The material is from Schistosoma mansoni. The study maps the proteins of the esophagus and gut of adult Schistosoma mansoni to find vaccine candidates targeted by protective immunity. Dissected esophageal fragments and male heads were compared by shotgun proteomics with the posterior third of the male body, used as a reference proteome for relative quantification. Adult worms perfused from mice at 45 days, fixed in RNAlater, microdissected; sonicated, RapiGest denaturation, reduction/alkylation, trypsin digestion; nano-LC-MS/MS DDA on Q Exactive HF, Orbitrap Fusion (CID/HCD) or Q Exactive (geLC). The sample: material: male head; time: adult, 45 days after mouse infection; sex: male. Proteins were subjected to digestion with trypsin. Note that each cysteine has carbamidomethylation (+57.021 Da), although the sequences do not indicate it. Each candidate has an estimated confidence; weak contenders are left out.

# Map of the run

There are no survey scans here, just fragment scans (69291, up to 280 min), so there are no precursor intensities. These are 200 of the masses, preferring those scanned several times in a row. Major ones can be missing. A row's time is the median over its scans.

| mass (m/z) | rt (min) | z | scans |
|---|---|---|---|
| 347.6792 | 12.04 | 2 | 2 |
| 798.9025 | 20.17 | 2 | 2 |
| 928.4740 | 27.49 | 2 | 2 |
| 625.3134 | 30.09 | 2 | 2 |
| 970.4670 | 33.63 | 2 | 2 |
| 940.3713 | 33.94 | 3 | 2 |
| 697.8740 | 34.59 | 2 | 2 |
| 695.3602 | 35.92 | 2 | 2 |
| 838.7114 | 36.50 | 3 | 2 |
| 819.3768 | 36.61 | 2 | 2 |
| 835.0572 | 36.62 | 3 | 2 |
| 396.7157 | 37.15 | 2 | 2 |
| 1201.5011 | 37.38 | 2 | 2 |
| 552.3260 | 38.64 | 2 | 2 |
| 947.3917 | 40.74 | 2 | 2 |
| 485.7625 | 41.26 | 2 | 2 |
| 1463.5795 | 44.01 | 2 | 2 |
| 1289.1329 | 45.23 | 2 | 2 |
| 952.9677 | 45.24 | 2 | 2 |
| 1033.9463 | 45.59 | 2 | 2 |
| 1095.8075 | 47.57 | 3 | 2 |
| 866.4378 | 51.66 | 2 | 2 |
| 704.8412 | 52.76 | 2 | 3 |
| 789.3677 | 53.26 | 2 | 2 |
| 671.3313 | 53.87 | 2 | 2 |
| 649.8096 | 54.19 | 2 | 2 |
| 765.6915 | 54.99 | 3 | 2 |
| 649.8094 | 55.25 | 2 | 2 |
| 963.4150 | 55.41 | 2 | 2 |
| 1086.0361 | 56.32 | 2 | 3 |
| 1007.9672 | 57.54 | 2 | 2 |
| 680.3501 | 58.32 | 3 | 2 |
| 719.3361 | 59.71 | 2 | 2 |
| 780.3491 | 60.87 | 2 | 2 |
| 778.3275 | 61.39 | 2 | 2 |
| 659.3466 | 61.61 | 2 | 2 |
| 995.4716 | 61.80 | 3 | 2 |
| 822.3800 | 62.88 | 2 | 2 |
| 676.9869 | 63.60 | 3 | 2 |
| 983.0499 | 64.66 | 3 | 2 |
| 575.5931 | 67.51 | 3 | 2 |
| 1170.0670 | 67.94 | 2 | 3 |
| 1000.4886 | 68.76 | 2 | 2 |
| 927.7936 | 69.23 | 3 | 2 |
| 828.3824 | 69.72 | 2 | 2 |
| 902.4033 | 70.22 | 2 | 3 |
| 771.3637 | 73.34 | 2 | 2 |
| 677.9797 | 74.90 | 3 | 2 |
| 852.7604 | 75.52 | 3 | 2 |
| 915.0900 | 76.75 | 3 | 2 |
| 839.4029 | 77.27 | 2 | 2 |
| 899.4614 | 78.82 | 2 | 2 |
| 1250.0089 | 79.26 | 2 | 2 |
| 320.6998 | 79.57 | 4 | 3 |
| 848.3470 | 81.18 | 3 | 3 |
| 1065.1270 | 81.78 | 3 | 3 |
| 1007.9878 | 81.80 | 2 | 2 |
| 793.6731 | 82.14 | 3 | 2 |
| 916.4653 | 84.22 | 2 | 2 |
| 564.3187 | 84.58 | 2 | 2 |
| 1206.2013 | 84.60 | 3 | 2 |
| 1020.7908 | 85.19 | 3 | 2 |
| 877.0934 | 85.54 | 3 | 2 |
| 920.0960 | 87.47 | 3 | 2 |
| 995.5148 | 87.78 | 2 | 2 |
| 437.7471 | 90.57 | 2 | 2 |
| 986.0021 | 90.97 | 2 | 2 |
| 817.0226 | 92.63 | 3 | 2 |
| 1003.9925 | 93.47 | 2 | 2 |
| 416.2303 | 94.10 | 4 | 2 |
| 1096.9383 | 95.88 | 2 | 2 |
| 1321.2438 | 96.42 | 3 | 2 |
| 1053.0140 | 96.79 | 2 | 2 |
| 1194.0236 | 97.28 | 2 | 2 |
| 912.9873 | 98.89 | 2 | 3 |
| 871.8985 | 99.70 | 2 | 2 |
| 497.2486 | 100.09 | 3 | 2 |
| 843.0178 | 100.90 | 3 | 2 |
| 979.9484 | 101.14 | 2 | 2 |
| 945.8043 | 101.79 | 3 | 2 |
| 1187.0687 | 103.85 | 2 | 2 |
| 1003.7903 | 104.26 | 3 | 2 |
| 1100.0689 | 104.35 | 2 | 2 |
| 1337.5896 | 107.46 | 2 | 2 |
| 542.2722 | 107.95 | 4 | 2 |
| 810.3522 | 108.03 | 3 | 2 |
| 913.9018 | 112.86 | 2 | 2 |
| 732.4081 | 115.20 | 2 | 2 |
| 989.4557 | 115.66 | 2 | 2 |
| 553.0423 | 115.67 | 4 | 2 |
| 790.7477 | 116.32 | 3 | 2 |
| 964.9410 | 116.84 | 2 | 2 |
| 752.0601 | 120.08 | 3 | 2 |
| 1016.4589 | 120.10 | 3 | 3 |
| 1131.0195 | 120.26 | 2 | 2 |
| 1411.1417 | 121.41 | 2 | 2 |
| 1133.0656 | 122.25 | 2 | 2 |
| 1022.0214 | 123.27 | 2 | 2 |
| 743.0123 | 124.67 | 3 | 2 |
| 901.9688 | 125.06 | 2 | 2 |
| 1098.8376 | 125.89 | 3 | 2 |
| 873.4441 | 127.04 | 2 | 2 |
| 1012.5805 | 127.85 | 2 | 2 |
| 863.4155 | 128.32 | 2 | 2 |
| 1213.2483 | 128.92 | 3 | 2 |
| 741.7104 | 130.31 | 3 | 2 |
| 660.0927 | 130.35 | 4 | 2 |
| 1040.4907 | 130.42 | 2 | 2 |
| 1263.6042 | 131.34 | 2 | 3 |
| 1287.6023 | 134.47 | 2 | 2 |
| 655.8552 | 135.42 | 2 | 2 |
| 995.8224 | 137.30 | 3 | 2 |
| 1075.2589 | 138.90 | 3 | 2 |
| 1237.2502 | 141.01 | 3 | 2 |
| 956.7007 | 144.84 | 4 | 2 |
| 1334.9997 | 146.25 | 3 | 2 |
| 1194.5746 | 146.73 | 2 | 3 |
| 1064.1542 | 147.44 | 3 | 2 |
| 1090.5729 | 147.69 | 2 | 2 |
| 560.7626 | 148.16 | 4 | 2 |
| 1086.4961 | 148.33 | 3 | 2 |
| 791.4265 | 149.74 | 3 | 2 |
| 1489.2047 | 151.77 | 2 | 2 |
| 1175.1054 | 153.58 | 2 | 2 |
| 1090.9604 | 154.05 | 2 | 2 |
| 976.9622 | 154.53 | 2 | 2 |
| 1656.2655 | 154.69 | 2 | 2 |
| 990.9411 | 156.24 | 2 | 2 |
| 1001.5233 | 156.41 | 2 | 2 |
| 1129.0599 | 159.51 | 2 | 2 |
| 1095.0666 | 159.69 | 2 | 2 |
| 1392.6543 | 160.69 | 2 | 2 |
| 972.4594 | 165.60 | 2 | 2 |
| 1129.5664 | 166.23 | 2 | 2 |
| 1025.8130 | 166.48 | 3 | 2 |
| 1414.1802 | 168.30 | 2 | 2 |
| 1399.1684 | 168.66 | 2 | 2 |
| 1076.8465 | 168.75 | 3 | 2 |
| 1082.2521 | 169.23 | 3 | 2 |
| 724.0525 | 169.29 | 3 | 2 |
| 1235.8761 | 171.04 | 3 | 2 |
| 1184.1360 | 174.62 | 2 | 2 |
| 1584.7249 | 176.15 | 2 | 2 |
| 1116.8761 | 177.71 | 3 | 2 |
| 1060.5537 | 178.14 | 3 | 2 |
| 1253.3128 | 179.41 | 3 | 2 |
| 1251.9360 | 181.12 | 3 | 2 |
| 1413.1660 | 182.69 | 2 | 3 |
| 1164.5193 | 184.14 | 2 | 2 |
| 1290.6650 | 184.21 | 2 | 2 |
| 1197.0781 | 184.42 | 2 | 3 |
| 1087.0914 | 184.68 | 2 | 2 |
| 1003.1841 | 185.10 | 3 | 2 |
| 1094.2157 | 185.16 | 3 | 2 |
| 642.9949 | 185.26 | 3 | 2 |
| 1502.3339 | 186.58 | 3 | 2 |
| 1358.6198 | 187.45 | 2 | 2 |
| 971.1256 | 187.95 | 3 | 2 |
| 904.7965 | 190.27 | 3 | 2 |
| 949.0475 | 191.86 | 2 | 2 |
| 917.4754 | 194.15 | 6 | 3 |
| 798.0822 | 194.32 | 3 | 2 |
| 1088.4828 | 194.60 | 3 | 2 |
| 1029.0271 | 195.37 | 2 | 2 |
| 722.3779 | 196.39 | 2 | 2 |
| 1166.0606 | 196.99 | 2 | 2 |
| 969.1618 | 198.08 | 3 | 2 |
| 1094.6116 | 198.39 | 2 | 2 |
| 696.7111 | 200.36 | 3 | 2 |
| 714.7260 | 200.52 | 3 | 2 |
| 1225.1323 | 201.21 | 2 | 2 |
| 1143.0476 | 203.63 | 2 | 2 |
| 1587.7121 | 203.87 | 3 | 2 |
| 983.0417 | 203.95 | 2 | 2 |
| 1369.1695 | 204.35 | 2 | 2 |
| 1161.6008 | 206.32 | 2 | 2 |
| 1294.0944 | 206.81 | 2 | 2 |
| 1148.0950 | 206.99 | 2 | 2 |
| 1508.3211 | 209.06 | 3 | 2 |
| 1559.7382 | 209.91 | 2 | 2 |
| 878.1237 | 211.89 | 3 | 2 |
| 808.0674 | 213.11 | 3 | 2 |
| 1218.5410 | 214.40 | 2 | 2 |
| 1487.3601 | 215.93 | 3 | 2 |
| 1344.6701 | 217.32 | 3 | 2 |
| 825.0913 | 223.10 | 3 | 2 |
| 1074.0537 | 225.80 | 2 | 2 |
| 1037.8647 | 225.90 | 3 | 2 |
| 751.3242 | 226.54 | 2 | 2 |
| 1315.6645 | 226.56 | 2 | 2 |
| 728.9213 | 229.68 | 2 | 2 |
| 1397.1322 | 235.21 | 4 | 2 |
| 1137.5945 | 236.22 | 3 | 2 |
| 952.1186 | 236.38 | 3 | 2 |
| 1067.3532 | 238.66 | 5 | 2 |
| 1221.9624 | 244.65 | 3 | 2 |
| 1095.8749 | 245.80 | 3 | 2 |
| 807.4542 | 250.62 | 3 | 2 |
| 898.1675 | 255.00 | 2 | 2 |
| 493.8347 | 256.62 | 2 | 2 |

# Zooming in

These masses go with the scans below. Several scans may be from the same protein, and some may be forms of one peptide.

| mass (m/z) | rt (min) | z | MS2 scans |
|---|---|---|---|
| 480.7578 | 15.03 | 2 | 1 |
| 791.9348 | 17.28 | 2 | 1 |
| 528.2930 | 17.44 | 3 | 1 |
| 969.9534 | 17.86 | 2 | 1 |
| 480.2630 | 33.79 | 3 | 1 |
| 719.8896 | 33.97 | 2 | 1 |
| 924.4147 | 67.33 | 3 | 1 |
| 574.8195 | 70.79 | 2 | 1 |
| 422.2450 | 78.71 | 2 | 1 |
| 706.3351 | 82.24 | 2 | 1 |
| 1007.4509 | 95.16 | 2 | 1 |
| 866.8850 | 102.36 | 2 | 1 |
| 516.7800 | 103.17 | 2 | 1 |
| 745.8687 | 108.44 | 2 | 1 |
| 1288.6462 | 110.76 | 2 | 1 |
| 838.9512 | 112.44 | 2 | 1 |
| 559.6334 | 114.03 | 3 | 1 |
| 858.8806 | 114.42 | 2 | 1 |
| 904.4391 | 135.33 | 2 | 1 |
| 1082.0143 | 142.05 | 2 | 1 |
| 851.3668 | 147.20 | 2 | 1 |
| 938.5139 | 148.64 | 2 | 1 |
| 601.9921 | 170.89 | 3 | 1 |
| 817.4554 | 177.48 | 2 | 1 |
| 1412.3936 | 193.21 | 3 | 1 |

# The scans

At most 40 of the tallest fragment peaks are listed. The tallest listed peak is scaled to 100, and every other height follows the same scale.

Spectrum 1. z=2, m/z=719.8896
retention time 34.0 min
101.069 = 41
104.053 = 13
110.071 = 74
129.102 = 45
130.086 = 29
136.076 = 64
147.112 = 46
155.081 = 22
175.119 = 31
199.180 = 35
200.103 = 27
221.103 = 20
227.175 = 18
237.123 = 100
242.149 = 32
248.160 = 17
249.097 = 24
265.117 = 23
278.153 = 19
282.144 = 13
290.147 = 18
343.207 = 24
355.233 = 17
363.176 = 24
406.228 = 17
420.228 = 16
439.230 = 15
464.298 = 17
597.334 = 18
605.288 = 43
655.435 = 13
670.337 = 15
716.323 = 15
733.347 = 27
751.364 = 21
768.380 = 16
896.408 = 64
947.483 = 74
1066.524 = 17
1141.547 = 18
Marked peaks: 147.112 [y1 +K], 278.153 [y2 +M], 420.228 [y4 +AA], 751.364 [y7 +TTE], 947.483 [y9 +PV], 227.175 [b2 +II], 355.233 [b3 +Q], 129.102 [y1-H2O], 130.086 [y1-NH3], 733.347 [y7-H2O], 1066.524 [y10-H2O], 199.180 [a2], 363.176 [internal-QHP], 104.053 [Imm-M], 110.071 [Imm-H]
Top hit: IIQHPVTTEAAMK (0.99)

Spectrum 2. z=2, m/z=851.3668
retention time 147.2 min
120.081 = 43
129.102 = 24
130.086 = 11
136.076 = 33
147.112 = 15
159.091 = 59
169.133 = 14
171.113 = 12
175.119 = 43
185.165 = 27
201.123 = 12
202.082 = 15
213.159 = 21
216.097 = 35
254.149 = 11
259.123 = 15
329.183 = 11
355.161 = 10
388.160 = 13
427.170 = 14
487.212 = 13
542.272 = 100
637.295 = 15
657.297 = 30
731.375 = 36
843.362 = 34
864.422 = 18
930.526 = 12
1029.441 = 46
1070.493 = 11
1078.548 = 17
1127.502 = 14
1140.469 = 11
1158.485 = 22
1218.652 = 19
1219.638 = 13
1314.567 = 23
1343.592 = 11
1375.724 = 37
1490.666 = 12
Marked peaks: 175.119 [y1 +R], 542.272 [y4 +GYF], 657.297 [y5 +N(deam)], 843.362 [y7 +GE], 1029.441 [y8 +W], 1158.485 [y9 +E], 1314.567 [y11 +GV], 202.082 [b2 +NS], 388.160 [b3 +W], 1140.469 [y9-H2O], 427.170 [b4-H2O], 120.081 [Imm-F], 136.076 [Imm-Y], 159.091 [Imm-W]
Top hit: NSWGVEWGEN(deam)GYFR (0.99)

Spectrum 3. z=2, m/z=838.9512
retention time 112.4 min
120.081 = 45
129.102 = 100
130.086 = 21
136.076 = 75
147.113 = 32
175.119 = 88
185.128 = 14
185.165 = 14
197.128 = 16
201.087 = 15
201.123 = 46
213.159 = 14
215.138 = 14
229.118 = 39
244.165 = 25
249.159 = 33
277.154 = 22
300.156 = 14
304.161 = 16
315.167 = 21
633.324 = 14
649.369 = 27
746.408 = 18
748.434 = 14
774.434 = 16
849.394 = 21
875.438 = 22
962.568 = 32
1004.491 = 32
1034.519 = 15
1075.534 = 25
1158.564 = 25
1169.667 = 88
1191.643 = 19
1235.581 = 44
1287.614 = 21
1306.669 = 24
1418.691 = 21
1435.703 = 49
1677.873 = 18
Marked peaks: 175.119 [y1 +R], 649.369 [y5], 748.434 [y6 +V], 962.568 [y8 +TL], 1191.643 [y10 +ND], 1306.669 [y11 +D], 1435.703 [y12 +E], 1418.691 [y12-NH3], 1158.564 [b10-NH3], 120.081 [Imm-F]
Top hit: KIEDNDTLVFIVDR (0.90)

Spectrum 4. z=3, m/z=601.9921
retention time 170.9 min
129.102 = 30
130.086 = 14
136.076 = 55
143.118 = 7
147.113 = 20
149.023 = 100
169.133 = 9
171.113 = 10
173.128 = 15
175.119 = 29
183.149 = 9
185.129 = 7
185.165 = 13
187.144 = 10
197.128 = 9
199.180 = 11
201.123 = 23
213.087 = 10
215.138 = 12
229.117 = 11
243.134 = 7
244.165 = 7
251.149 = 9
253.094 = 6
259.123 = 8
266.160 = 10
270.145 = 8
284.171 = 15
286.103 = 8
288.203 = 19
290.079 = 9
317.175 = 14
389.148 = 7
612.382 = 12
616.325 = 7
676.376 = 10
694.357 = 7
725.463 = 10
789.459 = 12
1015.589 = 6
Marked peaks: 147.113 [y1 +K], 284.171 [y2 +H], 1015.589 [y9], 129.102 [y1-H2O], 130.086 [y1-NH3], 266.160 [y2-H2O], 270.145 [b3-H2O], 136.076 [Imm-Y]
Top hit: SSILCEVYGVLTVVHK (0.60)

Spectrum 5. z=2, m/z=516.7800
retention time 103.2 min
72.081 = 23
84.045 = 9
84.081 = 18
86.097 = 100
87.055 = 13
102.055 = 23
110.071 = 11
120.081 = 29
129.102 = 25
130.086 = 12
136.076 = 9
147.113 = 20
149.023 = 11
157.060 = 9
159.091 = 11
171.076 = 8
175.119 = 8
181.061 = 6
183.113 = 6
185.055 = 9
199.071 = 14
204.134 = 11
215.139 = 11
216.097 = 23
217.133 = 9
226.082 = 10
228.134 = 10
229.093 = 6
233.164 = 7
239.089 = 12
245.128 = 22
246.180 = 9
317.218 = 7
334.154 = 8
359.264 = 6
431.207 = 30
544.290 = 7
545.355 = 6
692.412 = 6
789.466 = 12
Marked peaks: 147.113 [y1 +K], 246.180 [y2 +V], 359.264 [y3 +I], 692.412 [y5 +FW], 789.466 [y6 +P], 129.102 [y1-H2O], 130.086 [y1-NH3], 226.082 [b2-H2O], 87.055 [a1], 216.097 [a2], 217.133 [internal-PF-CO], 245.128 [internal-PF], 334.154 [internal-FW], 431.207 [internal-PFW], 544.290 [internal-PFWI], 72.081 [Imm-V], 84.045 [Imm-E-H2O], 84.081 [Imm-K-NH3], 86.097 [Imm-L/I], 102.055 [Imm-E], 120.081 [Imm-F], 159.091 [Imm-W]
Top hit: NEPFWIVK (0.99)

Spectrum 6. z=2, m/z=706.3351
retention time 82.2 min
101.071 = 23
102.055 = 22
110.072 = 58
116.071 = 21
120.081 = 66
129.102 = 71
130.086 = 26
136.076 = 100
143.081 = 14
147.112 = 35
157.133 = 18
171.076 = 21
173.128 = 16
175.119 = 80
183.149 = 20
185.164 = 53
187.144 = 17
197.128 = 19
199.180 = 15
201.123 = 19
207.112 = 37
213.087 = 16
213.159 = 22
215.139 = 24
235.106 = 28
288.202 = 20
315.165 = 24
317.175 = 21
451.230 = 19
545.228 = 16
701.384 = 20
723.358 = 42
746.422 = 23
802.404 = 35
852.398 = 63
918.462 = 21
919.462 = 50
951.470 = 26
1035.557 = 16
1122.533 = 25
Marked peaks: 175.119 [y1 +R], 723.358 [y5], 852.398 [y6 +E], 951.470 [y7 +V], 1122.533 [y9 +GN], 171.076 [b2-H2O], 101.071 [Imm-Q], 102.055 [Imm-E], 120.081 [Imm-F]
Top hit: STTGNVESQWFR (0.90)

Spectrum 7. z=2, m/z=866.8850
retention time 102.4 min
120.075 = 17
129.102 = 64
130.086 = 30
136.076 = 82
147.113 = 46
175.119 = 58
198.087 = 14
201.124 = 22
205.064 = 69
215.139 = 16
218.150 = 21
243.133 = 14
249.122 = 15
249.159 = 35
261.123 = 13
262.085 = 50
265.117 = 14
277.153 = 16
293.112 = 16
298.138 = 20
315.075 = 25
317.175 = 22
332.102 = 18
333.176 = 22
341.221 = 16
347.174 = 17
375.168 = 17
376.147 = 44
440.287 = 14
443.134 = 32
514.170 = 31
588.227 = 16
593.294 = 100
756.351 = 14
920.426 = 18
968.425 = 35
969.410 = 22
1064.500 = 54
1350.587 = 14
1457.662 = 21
Marked peaks: 147.113 [y1 +K], 218.150 [y2 +A], 333.176 [y3 +D], 593.294 [y5 +PY], 756.351 [y6 +Y], 205.064 [b2 +M(ox)G], 262.085 [b3 +G], 375.168 [b4 +L], 129.102 [y1-H2O], 130.086 [y1-NH3], 201.124 [y2-NH3], 198.087 [b3-CH4SO], 347.174 [a4], 376.147 [internal-PYD], 136.076 [Imm-Y]
Top hit: M(ox)GGLMLEDNYPYDAK (0.99)

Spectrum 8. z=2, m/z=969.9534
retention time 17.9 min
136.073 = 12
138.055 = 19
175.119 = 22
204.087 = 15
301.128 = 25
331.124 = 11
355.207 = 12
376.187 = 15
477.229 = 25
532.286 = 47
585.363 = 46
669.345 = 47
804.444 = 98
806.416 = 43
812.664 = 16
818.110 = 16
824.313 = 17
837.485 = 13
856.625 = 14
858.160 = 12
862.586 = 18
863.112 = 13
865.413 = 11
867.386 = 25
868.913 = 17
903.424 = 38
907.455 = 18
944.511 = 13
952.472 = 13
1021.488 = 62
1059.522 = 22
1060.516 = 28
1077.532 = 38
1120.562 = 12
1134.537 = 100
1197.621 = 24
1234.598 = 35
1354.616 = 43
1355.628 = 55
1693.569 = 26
Marked peaks: 175.119 [y1 +R], 376.187 [y3 +NS], 532.286 [y5 +GV], 669.345 [y6 +H], 806.416 [y7 +H], 1021.488 [y9 +SQ], 1120.562 [y10 +V], 1234.598 [y11 +N], 331.124 [b4-H2O]
Top hit: SSSSENLNVSQHHGVNSR (0.90)

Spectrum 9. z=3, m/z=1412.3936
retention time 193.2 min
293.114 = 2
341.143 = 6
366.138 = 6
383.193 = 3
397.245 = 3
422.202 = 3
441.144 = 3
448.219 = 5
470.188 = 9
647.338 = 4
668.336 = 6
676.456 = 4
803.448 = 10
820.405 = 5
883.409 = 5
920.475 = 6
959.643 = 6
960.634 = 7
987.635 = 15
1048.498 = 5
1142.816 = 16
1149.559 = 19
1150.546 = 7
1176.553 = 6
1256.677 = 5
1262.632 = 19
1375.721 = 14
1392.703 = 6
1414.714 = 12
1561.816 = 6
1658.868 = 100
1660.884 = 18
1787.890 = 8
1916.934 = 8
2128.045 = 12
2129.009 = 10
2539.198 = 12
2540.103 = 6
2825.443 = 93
Marked peaks: none made
Top hit: no reliable match

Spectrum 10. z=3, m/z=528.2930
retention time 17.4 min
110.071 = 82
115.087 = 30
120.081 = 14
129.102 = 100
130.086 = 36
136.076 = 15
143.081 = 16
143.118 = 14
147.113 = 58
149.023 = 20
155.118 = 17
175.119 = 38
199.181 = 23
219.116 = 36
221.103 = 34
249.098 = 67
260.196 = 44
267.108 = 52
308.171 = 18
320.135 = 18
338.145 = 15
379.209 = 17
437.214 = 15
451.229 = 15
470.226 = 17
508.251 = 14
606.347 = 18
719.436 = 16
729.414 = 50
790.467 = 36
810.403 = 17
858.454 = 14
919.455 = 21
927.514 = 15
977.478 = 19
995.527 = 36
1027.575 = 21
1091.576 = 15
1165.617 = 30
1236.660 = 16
Marked peaks: 147.113 [y1 +K], 1091.576 [y10], 129.102 [y1-H2O], 130.086 [y1-NH3], 977.478 [y9-NH3], 1027.575 [y10-CH4SO], 199.181 [a2], 379.209 [internal-IQH], 110.071 [Imm-H]
Top hit: IIQHPVTTEAAM(ox)KK (0.60); alternatively QRSLHQSQLASLSK (0.10)
Probably mixed in: EHALTSGTIK (2+), giving 260.196 [y2], 267.108 [b2], 338.145 [b3], 451.229 [b4], 606.347 [y6], 790.467 [y8]

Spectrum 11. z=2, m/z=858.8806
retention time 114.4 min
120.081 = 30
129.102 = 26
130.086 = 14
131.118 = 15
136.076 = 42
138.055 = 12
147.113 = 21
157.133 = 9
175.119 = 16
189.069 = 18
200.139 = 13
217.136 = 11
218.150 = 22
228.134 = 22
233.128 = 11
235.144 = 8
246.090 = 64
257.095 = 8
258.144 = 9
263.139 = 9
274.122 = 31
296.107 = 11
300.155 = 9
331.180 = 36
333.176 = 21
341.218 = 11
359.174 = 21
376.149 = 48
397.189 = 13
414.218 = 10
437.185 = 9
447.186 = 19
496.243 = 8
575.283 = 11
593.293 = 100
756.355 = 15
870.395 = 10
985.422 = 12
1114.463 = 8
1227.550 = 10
Against scan 7, this peptide measures about 16.01 Da lighter. Recurring here: that scan's y1, y2, y3, y5 and y6.
Marked peaks: 147.113 [y1 +K], 218.150 [y2 +A], 333.176 [y3 +D], 496.243 [y4 +Y], 593.293 [y5 +P], 756.355 [y6 +Y], 870.395 [y7 +N], 985.422 [y8 +D], 1114.463 [y9 +E], 1227.550 [y10 +L], 189.069 [b2 +MG], 246.090 [b3 +G], 359.174 [b4 +L], 129.102 [y1-H2O], 130.086 [y1-NH3], 200.139 [y2-H2O], 575.283 [y5-H2O], 331.180 [a4], 228.134 [internal-GGL], 376.149 [internal-PYD], 447.186 [internal-PYDA], 136.076 [Imm-Y]
Top hit: MGGLMLEDNYPYDAK (0.99)

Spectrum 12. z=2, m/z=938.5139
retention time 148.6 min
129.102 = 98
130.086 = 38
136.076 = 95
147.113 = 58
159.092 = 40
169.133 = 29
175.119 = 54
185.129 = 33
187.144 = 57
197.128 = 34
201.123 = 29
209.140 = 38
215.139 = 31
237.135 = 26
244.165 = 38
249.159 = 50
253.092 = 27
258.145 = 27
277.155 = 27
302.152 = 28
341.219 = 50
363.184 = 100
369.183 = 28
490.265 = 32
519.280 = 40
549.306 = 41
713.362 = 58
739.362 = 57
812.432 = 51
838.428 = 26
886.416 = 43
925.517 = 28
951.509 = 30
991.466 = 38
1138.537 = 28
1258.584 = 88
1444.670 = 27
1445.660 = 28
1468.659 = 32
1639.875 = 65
Marked peaks: 147.113 [y1 +K], 363.184 [y3 +SE], 519.280 [y5 +GV], 739.362 [y7 +GY], 838.428 [y8 +V], 951.509 [y9 +L], 277.155 [b2 +YL], 713.362 [b6], 812.432 [b7 +V], 925.517 [b8 +L], 129.102 [y1-H2O], 130.086 [y1-NH3], 258.145 [y2-H2O], 249.159 [a2], 136.076 [Imm-Y]
Top hit: YLLDHAVLLVGYGVSEK (0.99)
Probably mixed in: GIMMWGESVSHALDMGR (2+), giving 175.119 [y1], 302.152 [b3], 886.416 [y8], 1258.584 [y12], 1444.670 [y13]

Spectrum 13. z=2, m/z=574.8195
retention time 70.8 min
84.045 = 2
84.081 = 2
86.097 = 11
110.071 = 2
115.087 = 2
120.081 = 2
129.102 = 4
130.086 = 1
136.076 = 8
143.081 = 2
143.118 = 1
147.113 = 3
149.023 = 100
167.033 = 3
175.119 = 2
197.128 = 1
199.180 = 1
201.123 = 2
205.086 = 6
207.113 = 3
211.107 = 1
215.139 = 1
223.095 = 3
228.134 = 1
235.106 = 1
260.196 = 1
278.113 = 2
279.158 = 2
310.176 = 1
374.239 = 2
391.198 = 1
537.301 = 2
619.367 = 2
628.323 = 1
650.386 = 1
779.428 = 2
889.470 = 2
Marked peaks: 147.113 [y1 +K], 260.196 [y2 +I], 374.239 [y3 +N], 537.301 [y4 +Y], 650.386 [y5 +L], 779.428 [y6 +E], 143.081 [b2 +AA], 129.102 [y1-H2O], 130.086 [y1-NH3], 889.470 [y7-H2O], 115.087 [a2], 84.045 [Imm-E-H2O], 84.081 [Imm-K-NH3], 86.097 [Imm-L/I], 136.076 [Imm-Y]
Top hit: AAVQELYNIK (0.99)

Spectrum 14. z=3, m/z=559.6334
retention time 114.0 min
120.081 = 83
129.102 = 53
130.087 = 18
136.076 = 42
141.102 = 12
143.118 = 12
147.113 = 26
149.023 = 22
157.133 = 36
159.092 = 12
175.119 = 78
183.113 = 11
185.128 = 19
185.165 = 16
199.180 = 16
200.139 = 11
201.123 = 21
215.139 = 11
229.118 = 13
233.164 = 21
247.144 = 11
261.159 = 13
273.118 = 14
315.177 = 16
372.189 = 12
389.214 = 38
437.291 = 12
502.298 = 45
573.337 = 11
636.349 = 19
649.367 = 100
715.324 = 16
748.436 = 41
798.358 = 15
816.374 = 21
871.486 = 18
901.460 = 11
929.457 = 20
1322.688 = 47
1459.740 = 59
Same neutral mass as scan 3, at another charge, but 2 min later. The peaks in common include that scan's y1, y5 and y6.
Marked peaks: 175.119 [y1 +R], 389.214 [y3 +VD], 502.298 [y4 +I], 649.367 [y5 +F], 748.436 [y6 +V], 715.324 [b6], 816.374 [b7 +T], 929.457 [b8 +L], 273.118 [y2-NH3], 372.189 [y3-NH3], 798.358 [b7-H2O], 901.460 [a8], 215.139 [internal-TL], 233.164 [internal-FI-CO], 247.144 [internal-VF], 261.159 [internal-FI], 120.081 [Imm-F]
Top hit: KIEDNDTLVFIVDR (0.99)

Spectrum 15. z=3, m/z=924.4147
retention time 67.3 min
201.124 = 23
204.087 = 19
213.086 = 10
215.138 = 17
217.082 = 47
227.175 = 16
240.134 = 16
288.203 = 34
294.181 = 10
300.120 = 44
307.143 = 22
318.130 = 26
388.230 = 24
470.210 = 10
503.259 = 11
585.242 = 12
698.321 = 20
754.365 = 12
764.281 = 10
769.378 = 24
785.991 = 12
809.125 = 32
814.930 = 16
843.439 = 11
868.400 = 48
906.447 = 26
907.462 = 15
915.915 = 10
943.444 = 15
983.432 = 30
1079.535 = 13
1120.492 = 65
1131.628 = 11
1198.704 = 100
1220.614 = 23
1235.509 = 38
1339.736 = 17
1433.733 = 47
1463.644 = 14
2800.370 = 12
Marked peaks: 388.230 [y3 +VNR], 503.259 [y4 +D], 754.365 [y6 +NH], 868.400 [y7 +N], 983.432 [y8 +D], 1120.492 [y9 +H], 1235.509 [y10 +D], 217.082 [b2 +SE], 318.130 [b3 +T], 915.915 [y16-NH3²⁺], 300.120 [b3-H2O]
Top hit: SETVGESYALNSANIDHDNNHDVNR (0.90)

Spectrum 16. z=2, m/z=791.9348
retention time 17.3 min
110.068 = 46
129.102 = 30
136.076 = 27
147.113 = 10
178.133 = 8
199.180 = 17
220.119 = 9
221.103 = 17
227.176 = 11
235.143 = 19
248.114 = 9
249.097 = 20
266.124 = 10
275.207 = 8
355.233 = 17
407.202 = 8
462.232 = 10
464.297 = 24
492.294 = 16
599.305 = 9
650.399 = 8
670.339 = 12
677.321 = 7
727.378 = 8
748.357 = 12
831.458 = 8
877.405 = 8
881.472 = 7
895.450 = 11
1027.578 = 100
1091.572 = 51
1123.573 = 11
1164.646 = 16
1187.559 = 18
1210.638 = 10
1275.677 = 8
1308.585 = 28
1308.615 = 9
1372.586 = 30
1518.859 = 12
Against scan 1, the neutral mass is about 144.09 Da heavier. The peaks in common include scan 1's b2, b3 and y1. Shifted by that mass: scan 1's y7 to 895.450 (y8 here), y9 to 1091.572 (y10 here).
Marked peaks: 147.113 [y1 +K], 275.207 [y2 +K], 895.450 [y8], 1091.572 [y10 +PV], 227.176 [b2 +II], 355.233 [b3 +Q], 492.294 [b4 +H], 129.102 [y1-H2O], 831.458 [y8-CH4SO], 1027.578 [y10-CH4SO], 1210.638 [y11-H2O], 670.339 [y12-NH3²⁺], 199.180 [a2], 464.297 [a4], 599.305 [internal-PVTTEA], 110.068 [Imm-H]
Top hit: IIQHPVTTEAAM(ox)KK (0.90)

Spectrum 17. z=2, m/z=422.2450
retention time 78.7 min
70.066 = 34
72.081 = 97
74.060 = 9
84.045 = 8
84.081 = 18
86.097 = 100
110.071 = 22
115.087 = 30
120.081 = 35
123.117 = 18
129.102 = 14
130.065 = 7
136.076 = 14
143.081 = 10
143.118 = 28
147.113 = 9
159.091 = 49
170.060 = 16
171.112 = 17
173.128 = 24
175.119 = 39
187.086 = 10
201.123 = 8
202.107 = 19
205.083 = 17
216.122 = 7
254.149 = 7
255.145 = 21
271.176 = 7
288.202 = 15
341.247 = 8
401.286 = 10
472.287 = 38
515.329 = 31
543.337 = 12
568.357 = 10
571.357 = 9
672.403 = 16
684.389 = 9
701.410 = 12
Marked peaks: 175.119 [y1 +R], 288.202 [y2 +L], 401.286 [y3 +I], 515.329 [y4 +N], 701.410 [y5 +W], 143.081 [b2 +AA], 271.176 [y2-NH3], 115.087 [a2], 86.097 [Imm-L/I], 159.091 [Imm-W]
Top hit: AAWNILR (0.99)

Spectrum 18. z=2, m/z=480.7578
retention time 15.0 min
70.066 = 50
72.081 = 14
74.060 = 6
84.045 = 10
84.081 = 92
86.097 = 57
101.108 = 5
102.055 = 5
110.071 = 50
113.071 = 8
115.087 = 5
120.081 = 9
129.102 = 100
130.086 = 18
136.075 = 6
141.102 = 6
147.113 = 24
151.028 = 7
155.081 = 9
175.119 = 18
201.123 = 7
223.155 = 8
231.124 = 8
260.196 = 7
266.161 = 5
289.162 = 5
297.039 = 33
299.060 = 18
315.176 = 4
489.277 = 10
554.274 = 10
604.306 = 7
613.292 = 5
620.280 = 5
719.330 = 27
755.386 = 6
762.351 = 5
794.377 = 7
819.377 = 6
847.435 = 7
Marked peaks: 175.119 [y1 +R], 489.277 [y4 +LNS], 604.306 [y5 +D], 719.330 [y6 +D], 84.081 [Imm-K-NH3], 86.097 [Imm-L/I], 101.108 [Imm-K]
Top hit: LKDDLNSR (0.99)

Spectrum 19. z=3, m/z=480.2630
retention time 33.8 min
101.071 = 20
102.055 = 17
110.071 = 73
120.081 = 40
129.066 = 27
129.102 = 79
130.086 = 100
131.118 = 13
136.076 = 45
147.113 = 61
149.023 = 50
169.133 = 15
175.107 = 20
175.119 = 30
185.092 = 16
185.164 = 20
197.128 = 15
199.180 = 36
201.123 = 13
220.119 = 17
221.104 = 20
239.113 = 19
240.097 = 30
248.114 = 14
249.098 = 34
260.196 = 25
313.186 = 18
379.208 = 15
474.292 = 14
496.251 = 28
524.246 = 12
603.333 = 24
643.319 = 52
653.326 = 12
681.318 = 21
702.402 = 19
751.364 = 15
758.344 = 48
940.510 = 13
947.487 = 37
The same neutral mass as scan 1, in a different charge state and at about the same time. Recurring here: that scan's y1, y7 and y9.
Marked peaks: 147.113 [y1 +K], 751.364 [y7], 947.487 [y9 +PV], 129.102 [y1-H2O], 130.086 [y1-NH3], 199.180 [a2], 379.208 [internal-IQH], 101.071 [Imm-Q], 102.055 [Imm-E], 110.071 [Imm-H]
Top hit: IIQHPVTTEAAMK (0.90)

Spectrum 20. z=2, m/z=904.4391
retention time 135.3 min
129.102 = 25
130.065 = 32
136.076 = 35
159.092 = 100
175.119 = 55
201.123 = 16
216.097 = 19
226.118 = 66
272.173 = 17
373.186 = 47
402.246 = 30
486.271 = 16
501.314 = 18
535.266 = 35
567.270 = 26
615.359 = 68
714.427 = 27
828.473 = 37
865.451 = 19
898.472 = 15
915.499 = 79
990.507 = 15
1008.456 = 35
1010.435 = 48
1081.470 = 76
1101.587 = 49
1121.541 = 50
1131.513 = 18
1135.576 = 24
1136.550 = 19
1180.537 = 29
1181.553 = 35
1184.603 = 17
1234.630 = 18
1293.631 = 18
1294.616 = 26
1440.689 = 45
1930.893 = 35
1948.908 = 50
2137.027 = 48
Marked peaks: 175.119 [y1 +R], 535.266 [y4 +CTV], 1010.435 [y8], 1081.470 [y9 +A], 1180.537 [y10 +V], 1293.631 [y11 +L], 1440.689 [y12 +F], 373.186 [internal-PQF], 486.271 [internal-PQFL], 159.092 [Imm-W]
Top hit: AAPQFLVASSWDCTVR (0.90)

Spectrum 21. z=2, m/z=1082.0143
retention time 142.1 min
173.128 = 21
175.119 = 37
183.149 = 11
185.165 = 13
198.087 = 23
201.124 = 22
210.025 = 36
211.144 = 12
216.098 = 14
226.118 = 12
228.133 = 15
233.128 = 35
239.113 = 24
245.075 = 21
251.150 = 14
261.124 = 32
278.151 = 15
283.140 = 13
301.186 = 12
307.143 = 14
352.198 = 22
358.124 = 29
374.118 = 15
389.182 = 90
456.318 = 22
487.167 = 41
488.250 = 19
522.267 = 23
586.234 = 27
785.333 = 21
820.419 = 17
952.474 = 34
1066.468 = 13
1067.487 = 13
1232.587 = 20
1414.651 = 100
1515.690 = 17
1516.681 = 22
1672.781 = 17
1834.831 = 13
Marked peaks: 175.119 [y1 +R], 522.267 [y4 +EFA], 952.474 [y8], 1067.487 [y9 +D], 1414.651 [y12 +PYS], 1515.690 [y13 +T], 1834.831 [y16 +YGV], 216.098 [b3 +GSA], 198.087 [b3-H2O], 1516.681 [y13 13C]
Top hit: GSAIYGVTPYSDLTTDEFAR (0.90)

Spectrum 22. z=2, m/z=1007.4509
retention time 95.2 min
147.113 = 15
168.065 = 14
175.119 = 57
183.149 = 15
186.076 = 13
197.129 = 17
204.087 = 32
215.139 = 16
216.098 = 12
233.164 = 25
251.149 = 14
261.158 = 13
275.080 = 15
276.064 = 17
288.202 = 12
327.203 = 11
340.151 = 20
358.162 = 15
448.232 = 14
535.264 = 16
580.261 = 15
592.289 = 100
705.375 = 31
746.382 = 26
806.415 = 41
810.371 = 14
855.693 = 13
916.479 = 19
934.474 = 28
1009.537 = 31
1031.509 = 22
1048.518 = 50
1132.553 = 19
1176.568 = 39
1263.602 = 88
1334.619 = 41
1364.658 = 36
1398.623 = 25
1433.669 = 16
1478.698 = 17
Marked peaks: 175.119 [y1 +R], 288.202 [y2 +L], 448.232 [y3 +C], 535.264 [y4 +S], 592.289 [y5 +G], 705.375 [y6 +L], 806.415 [y7 +T], 934.474 [y8 +Q], 1048.518 [y9 +N], 1176.568 [y10 +Q], 1263.602 [y11 +S], 1364.658 [y12 +T], 1478.698 [y13 +N], 261.158 [b2 +LF], 233.164 [a2], 197.129 [internal-TL-H2O], 215.139 [internal-TL], 216.098 [internal-NT], 275.080 [internal-CN], 276.064 [internal-DC]
Top hit: LFDCNTSQNQTLGSCLR (0.90)

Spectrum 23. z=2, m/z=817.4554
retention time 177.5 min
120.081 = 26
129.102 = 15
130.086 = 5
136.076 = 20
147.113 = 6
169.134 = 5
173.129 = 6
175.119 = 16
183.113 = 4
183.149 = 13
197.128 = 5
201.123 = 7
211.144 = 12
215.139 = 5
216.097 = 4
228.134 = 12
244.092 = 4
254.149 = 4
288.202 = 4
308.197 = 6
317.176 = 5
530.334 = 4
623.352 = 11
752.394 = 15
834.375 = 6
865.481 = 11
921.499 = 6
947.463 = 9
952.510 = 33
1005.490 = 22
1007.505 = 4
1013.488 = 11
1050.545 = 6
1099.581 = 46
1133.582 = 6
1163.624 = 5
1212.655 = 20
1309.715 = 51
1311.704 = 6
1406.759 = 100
Marked peaks: 175.119 [y1 +R], 288.202 [y2 +L], 623.352 [y5 +TSF], 752.394 [y6 +E], 865.481 [y7 +L], 952.510 [y8 +S], 1099.581 [y9 +F], 1212.655 [y10 +L], 1309.715 [y11 +P], 1406.759 [y12 +P], 228.134 [b2 +IN], 173.129 [internal-SL-CO], 183.113 [internal-SL-H2O], 183.149 [internal-PL-CO], 201.123 [internal-SL], 211.144 [internal-PL], 308.197 [internal-PPL], 120.081 [Imm-F]
Top hit: INPPLFSLETSFLR (0.90)

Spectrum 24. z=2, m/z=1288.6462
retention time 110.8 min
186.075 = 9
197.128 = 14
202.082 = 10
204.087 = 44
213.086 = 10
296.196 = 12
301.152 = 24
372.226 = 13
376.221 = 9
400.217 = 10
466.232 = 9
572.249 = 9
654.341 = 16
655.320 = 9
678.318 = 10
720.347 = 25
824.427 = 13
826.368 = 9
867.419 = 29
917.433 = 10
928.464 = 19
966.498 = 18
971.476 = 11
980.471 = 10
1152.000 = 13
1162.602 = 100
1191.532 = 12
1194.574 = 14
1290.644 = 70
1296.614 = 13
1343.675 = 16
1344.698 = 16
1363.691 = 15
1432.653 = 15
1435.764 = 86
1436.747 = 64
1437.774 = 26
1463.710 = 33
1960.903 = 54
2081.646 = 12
Marked peaks: 376.221 [y4], 720.347 [y7 +SQE], 867.419 [y8 +F], 966.498 [y9 +V], 1162.602 [y11 +PV], 1463.710 [y14 +TAE], 301.152 [b3 +VSN], 400.217 [b4 +V], 928.464 [b9], 1344.698 [y13-H2O], 296.196 [internal-PVV]
Top hit: VSNVQGTEINATAEPVVFSQEASAK (0.90)

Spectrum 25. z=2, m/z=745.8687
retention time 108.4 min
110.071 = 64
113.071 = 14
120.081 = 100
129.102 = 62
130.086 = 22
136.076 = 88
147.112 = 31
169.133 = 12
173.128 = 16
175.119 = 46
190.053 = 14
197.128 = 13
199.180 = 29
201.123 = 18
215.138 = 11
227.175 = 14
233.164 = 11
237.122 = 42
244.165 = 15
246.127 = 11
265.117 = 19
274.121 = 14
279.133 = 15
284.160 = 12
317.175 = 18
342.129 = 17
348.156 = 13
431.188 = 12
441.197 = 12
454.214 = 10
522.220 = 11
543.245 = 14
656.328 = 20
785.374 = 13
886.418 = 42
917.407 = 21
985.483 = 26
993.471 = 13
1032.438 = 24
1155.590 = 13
Marked peaks: 175.119 [y1 +R], 543.245 [y4 +HCA], 656.328 [y5 +L], 785.374 [y6 +E], 886.418 [y7 +T], 985.483 [y8 +V], 1155.590 [y10 +GL], 110.071 [Imm-H], 120.081 [Imm-F]
Top hit: GMFGLVTELHCAR (0.99)

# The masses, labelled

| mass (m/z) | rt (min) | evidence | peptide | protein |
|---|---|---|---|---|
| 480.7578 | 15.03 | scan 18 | LKDDLNSR | AP-2 complex subunit alpha (A0A3Q0KHN0) |
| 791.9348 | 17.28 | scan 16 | IIQHPVTTEAAM(ox)KK | Putative 60s ribosomal protein L23a (G4V6P4) |
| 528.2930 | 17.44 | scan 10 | IIQHPVTTEAAM(ox)KK (uncertain) | Putative 60s ribosomal protein L23a (G4V6P4), if the peptide is right |
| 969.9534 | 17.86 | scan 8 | SSSSENLNVSQHHGVNSR | RRM domain-containing protein (A0A146MGA5) |
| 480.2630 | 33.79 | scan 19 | IIQHPVTTEAAMK | Putative 60s ribosomal protein L23a (G4V6P4) |
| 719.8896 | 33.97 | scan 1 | IIQHPVTTEAAMK | Putative 60s ribosomal protein L23a (G4V6P4) |
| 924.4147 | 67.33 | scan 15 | SETVGESYALNSANIDHDNNHDVNR | AP-2 complex subunit alpha (A0A3Q0KHN0) |
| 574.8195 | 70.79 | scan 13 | AAVQELYNIK | Putative 60s ribosomal protein L23a (G4V6P4) |
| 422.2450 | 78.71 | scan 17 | AAWNILR | Egf-like domain protein (A0A5K4ESR8) |
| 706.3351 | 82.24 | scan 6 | STTGNVESQWFR | CL1 |
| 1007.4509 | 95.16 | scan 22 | LFDCNTSQNQTLGSCLR | Putative mitotic checkpoint protein bub3 (A0A3Q0KF79) |
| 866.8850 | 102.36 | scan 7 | M(ox)GGLMLEDNYPYDAK | CL1 |
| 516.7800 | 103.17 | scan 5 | NEPFWIVK | CL1 |
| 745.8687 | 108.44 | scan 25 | GMFGLVTELHCAR | Egf-like domain protein (A0A5K4ESR8) |
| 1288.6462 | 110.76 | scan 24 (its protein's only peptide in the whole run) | VSNVQGTEINATAEPVVFSQEASAK | Replication protein A subunit (A0A5K4EZI3) (rests on one peptide) |
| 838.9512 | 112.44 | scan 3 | KIEDNDTLVFIVDR | Putative 60s ribosomal protein L23a (G4V6P4) |
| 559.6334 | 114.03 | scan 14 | KIEDNDTLVFIVDR | Putative 60s ribosomal protein L23a (G4V6P4) |
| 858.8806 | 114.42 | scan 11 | MGGLMLEDNYPYDAK | CL1 |
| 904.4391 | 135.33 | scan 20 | AAPQFLVASSWDCTVR | Putative mitotic checkpoint protein bub3 (A0A3Q0KF79) |
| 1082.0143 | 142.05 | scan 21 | GSAIYGVTPYSDLTTDEFAR | CL1 |
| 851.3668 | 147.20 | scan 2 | NSWGVEWGEN(deam)GYFR | CL1 |
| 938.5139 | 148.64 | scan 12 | YLLDHAVLLVGYGVSEK | CL1 |
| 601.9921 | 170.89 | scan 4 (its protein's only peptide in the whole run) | SSILCEVYGVLTVVHK (uncertain) | Late endosomal/lysosomal adaptor and MAPK and MTOR activator 5 (A0A3Q0KVC2), if the peptide is right (rests on one peptide) |
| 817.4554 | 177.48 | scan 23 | INPPLFSLETSFLR | AP-2 complex subunit alpha (A0A3Q0KHN0) |
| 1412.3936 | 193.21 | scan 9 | no label | - |

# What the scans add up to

- Scans 1, 3, 13, 14, 16 and 19: 4 peptides of Putative 60s ribosomal protein L23a (G4V6P4). These scans cover residues 117-143 and 152-161 of its 197 residues. Scan 10 may belong here too.
- Scans 2, 5, 6, 7, 11, 12 and 21: 6 peptides of Cathepsin L (CL1, Q26534). These scans cover residues 59-78, 133-144, 182-196 and 261-299 of its 319 residues.
- Scans 15, 18 and 23: 3 peptides of AP-2 complex subunit alpha (A0A3Q0KHN0). These scans cover residues 115-122, 629-653 and 864-877 of its 949 residues.
- Scans 17 and 25: 2 peptides of Egf-like domain protein (A0A5K4ESR8). These scans cover residues 372-378 and 2027-2039 of its 2155 residues.
- Scans 20 and 22: 2 peptides of Putative mitotic checkpoint protein bub3 (A0A3Q0KF79). These scans cover residues 31-46 and 87-103 of its 367 residues.